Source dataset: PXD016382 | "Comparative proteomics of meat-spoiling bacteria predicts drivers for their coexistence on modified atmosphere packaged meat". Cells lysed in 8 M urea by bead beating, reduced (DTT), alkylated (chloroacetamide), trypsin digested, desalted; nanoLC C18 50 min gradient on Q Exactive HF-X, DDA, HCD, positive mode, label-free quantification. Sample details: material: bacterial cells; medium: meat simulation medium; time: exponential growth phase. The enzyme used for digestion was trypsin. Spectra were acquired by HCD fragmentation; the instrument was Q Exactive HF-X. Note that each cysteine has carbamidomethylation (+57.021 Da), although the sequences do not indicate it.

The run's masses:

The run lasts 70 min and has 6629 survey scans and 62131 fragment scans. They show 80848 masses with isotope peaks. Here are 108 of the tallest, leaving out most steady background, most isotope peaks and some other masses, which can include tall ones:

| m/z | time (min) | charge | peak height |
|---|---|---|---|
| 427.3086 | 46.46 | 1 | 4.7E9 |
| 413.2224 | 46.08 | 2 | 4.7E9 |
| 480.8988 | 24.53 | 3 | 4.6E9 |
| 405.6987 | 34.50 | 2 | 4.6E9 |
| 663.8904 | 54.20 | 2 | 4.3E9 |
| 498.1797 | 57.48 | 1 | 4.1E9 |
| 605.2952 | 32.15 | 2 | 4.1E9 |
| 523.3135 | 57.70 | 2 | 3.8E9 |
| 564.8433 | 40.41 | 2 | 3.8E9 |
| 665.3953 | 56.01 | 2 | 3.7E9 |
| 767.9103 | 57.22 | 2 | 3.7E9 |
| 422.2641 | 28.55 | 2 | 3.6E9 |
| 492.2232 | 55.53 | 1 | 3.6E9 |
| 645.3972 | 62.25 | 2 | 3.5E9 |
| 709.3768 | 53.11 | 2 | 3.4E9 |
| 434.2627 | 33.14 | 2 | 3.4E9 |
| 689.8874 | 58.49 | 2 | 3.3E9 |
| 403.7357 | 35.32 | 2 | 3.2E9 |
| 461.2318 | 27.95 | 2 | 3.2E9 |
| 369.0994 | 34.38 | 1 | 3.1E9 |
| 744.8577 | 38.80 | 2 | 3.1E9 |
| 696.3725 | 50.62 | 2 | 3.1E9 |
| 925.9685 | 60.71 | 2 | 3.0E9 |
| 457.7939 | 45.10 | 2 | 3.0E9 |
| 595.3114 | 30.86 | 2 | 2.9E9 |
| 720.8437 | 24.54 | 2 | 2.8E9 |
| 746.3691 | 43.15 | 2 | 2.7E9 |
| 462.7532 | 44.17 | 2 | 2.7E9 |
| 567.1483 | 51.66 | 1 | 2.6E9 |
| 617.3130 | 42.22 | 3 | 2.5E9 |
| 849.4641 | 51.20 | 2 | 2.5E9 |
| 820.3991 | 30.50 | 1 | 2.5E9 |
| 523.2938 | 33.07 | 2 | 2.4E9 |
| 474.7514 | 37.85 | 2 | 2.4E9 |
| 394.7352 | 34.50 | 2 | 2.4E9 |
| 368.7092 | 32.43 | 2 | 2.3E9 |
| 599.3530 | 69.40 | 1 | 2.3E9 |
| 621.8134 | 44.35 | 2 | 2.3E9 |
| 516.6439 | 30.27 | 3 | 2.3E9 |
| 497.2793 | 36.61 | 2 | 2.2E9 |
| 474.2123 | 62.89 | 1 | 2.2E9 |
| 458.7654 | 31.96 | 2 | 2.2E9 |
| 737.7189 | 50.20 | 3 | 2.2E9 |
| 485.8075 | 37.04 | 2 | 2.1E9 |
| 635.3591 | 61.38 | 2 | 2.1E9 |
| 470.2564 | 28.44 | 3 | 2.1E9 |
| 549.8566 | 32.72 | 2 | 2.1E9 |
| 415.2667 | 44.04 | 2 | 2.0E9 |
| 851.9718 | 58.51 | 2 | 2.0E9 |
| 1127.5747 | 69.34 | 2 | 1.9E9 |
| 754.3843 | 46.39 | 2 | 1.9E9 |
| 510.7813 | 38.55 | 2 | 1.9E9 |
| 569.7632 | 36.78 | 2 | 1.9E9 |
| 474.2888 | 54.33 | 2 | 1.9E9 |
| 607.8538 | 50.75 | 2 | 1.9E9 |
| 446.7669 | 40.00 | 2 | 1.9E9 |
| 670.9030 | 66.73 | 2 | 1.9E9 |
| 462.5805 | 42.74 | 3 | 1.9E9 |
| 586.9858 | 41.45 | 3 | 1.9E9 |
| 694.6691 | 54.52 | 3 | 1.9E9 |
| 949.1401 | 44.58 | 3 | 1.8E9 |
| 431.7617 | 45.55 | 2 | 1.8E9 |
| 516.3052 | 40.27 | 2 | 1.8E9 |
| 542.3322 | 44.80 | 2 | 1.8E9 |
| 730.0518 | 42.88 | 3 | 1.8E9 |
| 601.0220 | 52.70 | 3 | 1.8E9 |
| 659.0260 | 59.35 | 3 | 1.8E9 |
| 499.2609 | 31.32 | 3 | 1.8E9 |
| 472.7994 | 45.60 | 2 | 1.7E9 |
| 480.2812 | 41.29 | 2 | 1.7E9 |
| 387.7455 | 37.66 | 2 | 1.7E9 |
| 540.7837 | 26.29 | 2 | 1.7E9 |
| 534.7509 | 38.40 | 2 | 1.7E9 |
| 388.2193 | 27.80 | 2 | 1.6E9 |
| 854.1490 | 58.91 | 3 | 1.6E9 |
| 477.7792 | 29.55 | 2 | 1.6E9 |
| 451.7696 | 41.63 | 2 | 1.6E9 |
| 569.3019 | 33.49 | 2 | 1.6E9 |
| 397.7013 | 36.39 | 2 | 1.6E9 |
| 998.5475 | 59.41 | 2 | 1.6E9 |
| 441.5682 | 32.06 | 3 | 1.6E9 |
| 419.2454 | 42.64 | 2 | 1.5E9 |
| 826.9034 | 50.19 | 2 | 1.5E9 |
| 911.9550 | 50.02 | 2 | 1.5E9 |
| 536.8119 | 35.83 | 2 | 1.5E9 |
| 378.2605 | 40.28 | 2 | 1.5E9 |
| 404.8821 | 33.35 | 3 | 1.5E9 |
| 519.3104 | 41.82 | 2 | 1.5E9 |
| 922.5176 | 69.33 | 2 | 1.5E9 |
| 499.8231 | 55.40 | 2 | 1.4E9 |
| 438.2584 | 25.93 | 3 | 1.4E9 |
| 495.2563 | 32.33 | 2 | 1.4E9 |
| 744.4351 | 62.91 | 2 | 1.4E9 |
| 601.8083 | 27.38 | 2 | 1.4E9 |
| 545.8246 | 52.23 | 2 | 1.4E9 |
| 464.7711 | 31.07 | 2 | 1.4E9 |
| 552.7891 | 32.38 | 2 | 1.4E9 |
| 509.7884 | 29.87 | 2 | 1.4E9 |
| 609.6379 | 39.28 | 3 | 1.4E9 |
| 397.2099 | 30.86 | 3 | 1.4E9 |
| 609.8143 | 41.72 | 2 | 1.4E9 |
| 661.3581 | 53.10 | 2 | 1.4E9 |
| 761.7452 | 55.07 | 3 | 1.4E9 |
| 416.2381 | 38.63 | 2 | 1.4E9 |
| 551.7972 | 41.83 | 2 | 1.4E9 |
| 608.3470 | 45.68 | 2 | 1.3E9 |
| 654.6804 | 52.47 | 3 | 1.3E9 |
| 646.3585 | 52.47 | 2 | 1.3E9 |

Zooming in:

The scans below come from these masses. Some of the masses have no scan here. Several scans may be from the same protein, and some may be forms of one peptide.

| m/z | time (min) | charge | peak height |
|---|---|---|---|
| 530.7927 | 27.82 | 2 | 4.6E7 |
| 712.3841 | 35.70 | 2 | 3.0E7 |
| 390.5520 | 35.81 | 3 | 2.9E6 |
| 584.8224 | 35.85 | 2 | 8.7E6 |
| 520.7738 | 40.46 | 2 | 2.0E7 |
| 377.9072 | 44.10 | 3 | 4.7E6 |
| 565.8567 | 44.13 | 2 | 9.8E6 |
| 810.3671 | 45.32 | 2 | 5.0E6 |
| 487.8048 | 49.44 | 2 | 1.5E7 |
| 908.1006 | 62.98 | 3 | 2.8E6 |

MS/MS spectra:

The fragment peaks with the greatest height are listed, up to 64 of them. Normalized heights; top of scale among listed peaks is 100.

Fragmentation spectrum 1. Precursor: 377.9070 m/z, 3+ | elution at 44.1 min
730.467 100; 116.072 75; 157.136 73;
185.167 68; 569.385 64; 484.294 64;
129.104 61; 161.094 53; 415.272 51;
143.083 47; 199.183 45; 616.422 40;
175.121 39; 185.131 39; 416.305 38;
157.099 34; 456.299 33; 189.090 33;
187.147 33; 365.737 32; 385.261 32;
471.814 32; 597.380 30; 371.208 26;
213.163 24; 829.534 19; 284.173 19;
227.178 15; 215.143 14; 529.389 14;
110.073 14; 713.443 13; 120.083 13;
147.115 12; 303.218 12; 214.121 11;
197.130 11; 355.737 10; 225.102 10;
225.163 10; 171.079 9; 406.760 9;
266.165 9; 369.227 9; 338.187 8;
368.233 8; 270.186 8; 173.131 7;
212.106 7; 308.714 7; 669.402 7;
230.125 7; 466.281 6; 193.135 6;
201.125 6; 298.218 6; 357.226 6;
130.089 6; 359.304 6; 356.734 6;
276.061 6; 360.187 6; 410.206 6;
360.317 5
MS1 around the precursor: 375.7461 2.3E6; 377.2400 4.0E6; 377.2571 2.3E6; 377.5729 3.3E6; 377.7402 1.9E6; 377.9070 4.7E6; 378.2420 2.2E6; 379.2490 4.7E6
Peptide: STLVNSILKR as its M+1 isotope
Match confidence: very strong, 99%
Runners-up: n/a
Source protein: UvrABC system protein A (uvrA, A0AAW9JU16)
Assignments:
730.467: y6
161.094: a2
415.272: y7++
616.422: y5
175.121: y1
416.305: y3
189.090: b2
365.737: y6++
471.814: y8++
829.534: y7
529.389: y4
713.443: y6-NH3
303.218: y2
171.079: b2-H2O
406.760: y7-NH3++
308.714: y5++
357.226: y6-NH3++
356.734: y6-H2O++

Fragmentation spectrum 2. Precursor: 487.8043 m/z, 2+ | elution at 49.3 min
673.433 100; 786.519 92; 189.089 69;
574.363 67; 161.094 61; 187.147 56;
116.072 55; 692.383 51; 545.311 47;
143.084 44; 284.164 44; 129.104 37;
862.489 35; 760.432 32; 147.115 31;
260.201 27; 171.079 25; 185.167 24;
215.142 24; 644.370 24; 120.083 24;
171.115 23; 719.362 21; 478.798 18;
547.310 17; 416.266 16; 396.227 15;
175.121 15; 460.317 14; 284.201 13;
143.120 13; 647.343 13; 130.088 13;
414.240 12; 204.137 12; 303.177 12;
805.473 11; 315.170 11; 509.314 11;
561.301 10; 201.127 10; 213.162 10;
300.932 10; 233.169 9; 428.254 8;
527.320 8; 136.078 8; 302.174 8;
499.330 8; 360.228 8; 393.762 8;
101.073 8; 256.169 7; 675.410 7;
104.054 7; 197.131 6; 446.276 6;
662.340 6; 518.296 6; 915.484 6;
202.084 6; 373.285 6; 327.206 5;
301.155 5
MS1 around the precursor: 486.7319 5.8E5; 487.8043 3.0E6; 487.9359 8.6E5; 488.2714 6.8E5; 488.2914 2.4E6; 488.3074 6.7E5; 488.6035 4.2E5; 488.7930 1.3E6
Peptide: STLVNSILK
Match confidence: very strong, 99%
Runners-up: n/a
Source protein: UvrABC system protein A (uvrA, A0AAW9JU16)
Assignments:
673.433: y6
786.519: y7
189.089: b2
574.363: y5
161.094: a2
187.147: internal TL-CO
284.164: b3-H2O
129.104: y1-H2O
147.115: y1
260.201: y2
171.079: b2-H2O
185.167: internal LV-CO
215.142: internal TL
478.798: prec-H2O++
460.317: y4
130.088: y1-NH3
414.240: internal LVNS
315.170: internal NSI
201.127: internal SI
213.162: internal LV
428.254: internal TLVN
302.174: b3
393.762: y7++
197.131: internal TL-H2O
202.084: internal NS
373.285: y3
327.206: internal LVN
301.155: internal VNS

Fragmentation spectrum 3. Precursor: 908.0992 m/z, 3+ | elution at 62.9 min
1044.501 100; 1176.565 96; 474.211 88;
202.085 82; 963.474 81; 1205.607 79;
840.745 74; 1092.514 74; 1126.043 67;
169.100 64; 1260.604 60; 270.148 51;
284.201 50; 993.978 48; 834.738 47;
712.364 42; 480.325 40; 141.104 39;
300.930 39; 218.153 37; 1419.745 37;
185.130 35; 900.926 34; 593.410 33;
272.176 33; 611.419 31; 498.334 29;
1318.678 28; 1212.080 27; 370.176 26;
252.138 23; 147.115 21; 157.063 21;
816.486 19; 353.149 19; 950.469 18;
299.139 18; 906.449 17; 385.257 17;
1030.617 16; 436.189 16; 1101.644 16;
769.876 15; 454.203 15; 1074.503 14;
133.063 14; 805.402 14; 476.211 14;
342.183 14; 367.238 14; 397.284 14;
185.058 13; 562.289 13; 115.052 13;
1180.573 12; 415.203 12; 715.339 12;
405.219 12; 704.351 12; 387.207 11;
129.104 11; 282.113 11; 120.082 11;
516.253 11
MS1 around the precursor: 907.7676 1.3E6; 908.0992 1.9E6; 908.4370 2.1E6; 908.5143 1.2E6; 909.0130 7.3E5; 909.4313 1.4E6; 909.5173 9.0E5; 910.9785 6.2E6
Peptide: SNPATYTSVFDDMRDLFAQTNEAK as its M+1 isotope
Match confidence: strong, 90%
Runners-up: n/a
Source protein: UvrABC system protein A (uvrA, A0AAW9JU16)
Assignments:
1044.501: y18++
1176.565: y20++
202.085: b2
840.745: y22+++
1126.043: y19++
1260.604: y22++
270.148: internal PAT
993.978: y17++
712.364: y12++
218.153: y2
900.926: y15++
1212.080: y21++
370.176: b4
252.138: internal PAT-H2O
147.115: y1
353.149: b4-NH3
950.469: y16++
299.139: b3
769.876: y13++
454.203: b5-NH3
342.183: a4
185.058: b2-NH3
562.289: y5
129.104: y1-H2O
282.113: b3-NH3
120.082: imm. F

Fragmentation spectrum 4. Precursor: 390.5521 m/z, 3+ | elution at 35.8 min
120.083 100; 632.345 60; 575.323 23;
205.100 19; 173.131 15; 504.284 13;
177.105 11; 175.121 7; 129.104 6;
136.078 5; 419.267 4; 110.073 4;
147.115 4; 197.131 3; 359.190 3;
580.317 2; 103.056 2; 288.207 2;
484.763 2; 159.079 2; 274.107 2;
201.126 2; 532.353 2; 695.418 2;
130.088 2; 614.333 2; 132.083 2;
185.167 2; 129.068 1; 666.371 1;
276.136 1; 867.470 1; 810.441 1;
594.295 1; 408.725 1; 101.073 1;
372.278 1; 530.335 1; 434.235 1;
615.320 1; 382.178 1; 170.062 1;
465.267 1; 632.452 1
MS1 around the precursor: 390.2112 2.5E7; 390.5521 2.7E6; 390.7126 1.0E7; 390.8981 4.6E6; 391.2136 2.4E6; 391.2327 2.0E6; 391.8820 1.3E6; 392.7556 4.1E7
Peptide: SLTGDYLSGKK as its M+1 isotope
Match confidence: strong, 90%
Runners-up: n/a
Source protein: UvrABC system protein A (uvrA, A0AAW9JU16)
Assignments:
173.131: a2
129.104: y1-H2O
136.078: imm. Y
419.267: y4
147.115: y1
484.763: y9++
201.126: b2
532.353: y5
695.418: y6
130.088: y1-NH3
867.470: y8
810.441: y7
434.235: y8++

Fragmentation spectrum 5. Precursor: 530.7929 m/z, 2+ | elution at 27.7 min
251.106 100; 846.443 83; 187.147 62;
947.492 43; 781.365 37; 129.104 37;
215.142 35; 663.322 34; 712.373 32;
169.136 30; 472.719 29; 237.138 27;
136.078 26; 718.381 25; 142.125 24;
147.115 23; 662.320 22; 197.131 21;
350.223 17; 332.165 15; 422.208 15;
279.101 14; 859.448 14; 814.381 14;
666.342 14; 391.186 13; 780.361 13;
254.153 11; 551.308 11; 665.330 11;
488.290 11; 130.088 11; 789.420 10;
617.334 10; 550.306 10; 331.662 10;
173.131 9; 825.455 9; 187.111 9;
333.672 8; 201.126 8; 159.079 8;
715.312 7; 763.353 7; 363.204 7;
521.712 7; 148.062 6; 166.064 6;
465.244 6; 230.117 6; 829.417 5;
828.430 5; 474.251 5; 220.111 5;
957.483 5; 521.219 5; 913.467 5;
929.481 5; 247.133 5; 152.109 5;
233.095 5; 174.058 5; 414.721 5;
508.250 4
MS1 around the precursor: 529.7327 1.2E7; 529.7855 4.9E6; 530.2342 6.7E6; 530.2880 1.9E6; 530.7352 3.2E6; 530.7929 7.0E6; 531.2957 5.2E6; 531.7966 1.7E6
Peptide: ITGATENNLK
Match confidence: very strong, 99%
Runners-up: n/a
Source protein: UvrABC system protein A (uvrA, A0AAW9JU16)
Assignments:
846.443: y8
187.147: a2
947.492: y9
129.104: y1-H2O
215.142: b2
718.381: y6
147.115: y1
197.131: b2-H2O
254.153: b3-H2O
488.290: y4
130.088: y1-NH3
789.420: y7
617.334: y5
465.244: y9-H2O++
230.117: internal TGA
829.417: y8-NH3
828.430: y8-H2O
474.251: y9++
929.481: y9-H2O
414.721: y8-H2O++

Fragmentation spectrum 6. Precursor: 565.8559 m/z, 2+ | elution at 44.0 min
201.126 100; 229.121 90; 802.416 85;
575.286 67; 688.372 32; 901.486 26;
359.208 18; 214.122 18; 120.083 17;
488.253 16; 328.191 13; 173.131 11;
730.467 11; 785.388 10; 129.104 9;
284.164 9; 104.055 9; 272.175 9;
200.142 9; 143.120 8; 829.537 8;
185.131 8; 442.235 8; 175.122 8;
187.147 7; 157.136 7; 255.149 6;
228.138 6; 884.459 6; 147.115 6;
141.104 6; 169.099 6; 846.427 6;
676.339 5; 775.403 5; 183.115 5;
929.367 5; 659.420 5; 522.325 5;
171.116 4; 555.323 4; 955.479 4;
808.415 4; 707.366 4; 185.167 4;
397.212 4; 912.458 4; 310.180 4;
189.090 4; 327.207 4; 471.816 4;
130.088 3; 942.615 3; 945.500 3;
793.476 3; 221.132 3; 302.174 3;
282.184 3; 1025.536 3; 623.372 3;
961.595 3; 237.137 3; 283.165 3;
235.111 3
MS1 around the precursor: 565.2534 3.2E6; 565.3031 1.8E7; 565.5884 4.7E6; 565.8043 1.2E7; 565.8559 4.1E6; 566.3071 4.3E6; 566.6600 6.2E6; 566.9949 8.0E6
Compared with scan 2, this peptide measures about 156.10 Da heavier. Shared peaks include scan 2's b2 and b3. Moved by the same mass, divided by the ion's charge: that scan's y5 to 730.467 (y6 here), y6 to 829.537 (y7 here), y7 to 942.615 (y8 here), y7++ to 471.816 (y8++ here).
Peptide: STLVNSILKR
Match confidence: strong, 90%
Runners-up: n/a
Source protein: UvrABC system protein A (uvrA, A0AAW9JU16)
Assignments:
730.467: y6
284.164: b3-H2O
829.537: y7
175.122: y1
189.090: b2
471.816: y8++
942.615: y8
302.174: b3
Probable second peptide in the scan: DLVNLSESPR, charge 2, m/z 565.30; its peaks: b2 229.121, y2 272.175, b3 328.191, y3 359.208, b4 442.235, y4 488.253, b5 555.323, y5 575.286, y6 688.372, y7 802.416, y8 901.486

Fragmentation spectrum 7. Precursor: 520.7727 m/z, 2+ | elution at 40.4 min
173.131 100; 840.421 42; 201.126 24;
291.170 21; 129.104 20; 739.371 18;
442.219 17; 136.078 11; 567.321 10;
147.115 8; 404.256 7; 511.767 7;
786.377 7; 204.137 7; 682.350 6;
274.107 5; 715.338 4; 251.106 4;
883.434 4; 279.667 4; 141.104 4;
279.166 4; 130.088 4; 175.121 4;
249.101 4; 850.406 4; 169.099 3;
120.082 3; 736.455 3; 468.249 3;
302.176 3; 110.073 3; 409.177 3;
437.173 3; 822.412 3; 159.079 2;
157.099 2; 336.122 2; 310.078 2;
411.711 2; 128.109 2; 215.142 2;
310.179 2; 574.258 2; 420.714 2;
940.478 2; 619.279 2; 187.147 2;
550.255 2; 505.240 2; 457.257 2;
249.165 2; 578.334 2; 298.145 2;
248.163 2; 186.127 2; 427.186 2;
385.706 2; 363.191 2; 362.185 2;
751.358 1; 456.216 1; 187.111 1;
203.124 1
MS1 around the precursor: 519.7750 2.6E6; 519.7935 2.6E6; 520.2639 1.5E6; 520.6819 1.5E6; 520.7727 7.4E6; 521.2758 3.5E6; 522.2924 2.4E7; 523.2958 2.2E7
Peptide: SLTGDYLSGK
Match confidence: very strong, 99%
Runners-up: n/a
Source protein: UvrABC system protein A (uvrA, A0AAW9JU16)
Assignments:
173.131: a2
840.421: y8
201.126: b2
291.170: y3
129.104: y1-H2O
739.371: y7
136.078: imm. Y
567.321: y5
147.115: y1
404.256: y4
511.767: prec-H2O++
204.137: y2
682.350: y6
274.107: internal TGD
130.088: y1-NH3
468.249: y9-H2O++
302.176: b3
437.173: internal TGDY
822.412: y8-H2O
159.079: internal TG
336.122: internal GDY
411.711: y8-H2O++
215.142: internal LT
420.714: y8++
619.279: b6-H2O
187.147: internal LT-CO
186.127: y2-H2O
456.216: b5-H2O
187.111: y2-NH3

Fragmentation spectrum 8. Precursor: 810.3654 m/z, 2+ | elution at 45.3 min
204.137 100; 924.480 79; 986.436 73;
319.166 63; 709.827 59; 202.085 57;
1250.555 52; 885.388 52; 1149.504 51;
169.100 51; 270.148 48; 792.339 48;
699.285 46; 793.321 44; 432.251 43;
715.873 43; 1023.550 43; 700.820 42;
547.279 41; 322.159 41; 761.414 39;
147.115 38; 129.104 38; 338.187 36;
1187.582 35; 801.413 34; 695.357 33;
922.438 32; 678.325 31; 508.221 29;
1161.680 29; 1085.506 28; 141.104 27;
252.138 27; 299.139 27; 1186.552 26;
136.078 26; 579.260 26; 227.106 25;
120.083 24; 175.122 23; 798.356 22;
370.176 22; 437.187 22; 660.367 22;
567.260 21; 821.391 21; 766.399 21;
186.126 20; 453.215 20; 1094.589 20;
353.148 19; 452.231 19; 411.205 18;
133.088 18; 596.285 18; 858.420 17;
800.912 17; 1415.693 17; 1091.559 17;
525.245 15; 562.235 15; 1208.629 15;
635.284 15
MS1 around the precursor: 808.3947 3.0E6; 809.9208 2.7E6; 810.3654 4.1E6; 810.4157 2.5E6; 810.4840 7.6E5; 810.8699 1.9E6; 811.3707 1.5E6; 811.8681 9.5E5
Peptide: SNPATYTSVFDDM[+15.9949]R
Match confidence: very strong, 99%
Runners-up: n/a
Source protein: UvrABC system protein A (uvrA, A0AAW9JU16)
Assignments:
986.436: y8
709.827: y12++
202.085: b2
1250.555: y10
885.388: y7
1149.504: y9
270.148: internal PAT
699.285: y5
700.820: y12-H2O++
322.159: y2
922.438: y8-CH4SO
1085.506: y9-CH4SO
252.138: internal PAT-H2O
299.139: b3
1186.552: y10-CH4SO
136.078: imm. Y
120.083: imm. F
175.122: y1
798.356: y6
370.176: b4
437.187: y3
821.391: y7-CH4SO
453.215: b5-H2O
353.148: b4-NH3
635.284: y5-CH4SO

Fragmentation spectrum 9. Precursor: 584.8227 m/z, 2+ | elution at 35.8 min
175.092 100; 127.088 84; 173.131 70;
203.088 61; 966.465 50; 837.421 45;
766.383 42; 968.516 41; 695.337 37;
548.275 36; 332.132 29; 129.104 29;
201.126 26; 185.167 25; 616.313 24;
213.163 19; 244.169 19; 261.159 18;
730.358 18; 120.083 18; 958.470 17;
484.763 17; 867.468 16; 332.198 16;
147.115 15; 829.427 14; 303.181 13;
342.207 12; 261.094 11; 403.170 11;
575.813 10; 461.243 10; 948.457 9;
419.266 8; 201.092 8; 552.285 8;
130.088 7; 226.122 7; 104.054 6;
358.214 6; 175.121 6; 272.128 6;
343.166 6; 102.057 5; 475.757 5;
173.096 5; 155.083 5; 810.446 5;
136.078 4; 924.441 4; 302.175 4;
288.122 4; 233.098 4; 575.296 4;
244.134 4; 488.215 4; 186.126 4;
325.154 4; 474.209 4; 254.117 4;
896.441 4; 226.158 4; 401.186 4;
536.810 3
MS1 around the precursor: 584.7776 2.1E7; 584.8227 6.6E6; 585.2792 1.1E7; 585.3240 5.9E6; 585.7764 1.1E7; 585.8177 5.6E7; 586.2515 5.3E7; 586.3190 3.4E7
Against scan 7, this peptide measures about 128.10 Da heavier. Shared peaks include scan 7's b2, b3 and y1. Moved by the same mass, divided by the ion's charge: scan 7's y3 to 419.266 (y4 here), y6 to 810.446 (y7 here), y7 to 867.468 (y8 here), y8 to 968.516 (y9 here), y8++ to 484.763 (y9++ here).
Peptide: SLTGDYLSGKK
Match confidence: very strong, 99%
Runners-up: n/a
Source protein: UvrABC system protein A (uvrA, A0AAW9JU16)
Assignments:
173.131: a2
968.516: y9
129.104: y1-H2O
201.126: b2
484.763: y9++
867.468: y8
147.115: y1
575.813: prec-H2O++
419.266: y4
130.088: y1-NH3
475.757: y9-H2O++
810.446: y7
136.078: imm. Y
302.175: b3
Probable second peptide in the scan: AMEAAFSEANK, charge 2, m/z 584.78; its peaks: b2 203.088, y2 261.159, b3 332.132, y3 332.198, b4 403.170, y4 461.243, b5 474.209, y5 548.275, y7 766.383, y8 837.421, y9 966.465

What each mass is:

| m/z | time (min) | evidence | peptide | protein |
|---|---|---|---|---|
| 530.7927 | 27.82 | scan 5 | ITGATENNLK | uvrA |
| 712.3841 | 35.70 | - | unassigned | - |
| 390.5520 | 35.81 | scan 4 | SLTGDYLSGKK as its M+1 isotope | uvrA |
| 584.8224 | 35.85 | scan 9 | SLTGDYLSGKK | uvrA |
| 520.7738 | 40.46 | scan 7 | SLTGDYLSGK | uvrA |
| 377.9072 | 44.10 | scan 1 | STLVNSILKR as its M+1 isotope | uvrA |
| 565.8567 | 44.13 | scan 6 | STLVNSILKR | uvrA |
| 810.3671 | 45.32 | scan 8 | SNPATYTSVFDDM[+15.9949]R | uvrA |
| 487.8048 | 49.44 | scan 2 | STLVNSILK | uvrA |
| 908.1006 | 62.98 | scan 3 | SNPATYTSVFDDMRDLFAQTNEAK as its M+1 isotope | uvrA |

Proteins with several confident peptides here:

- Scans 1, 2, 3, 4, 5, 6, 7, 8 and 9: 7 peptides of UvrABC system protein A (uvrA, A0AAW9JU16). These scans cover residues 586-596, 614-623, 646-655 and 697-720 of its 949 residues.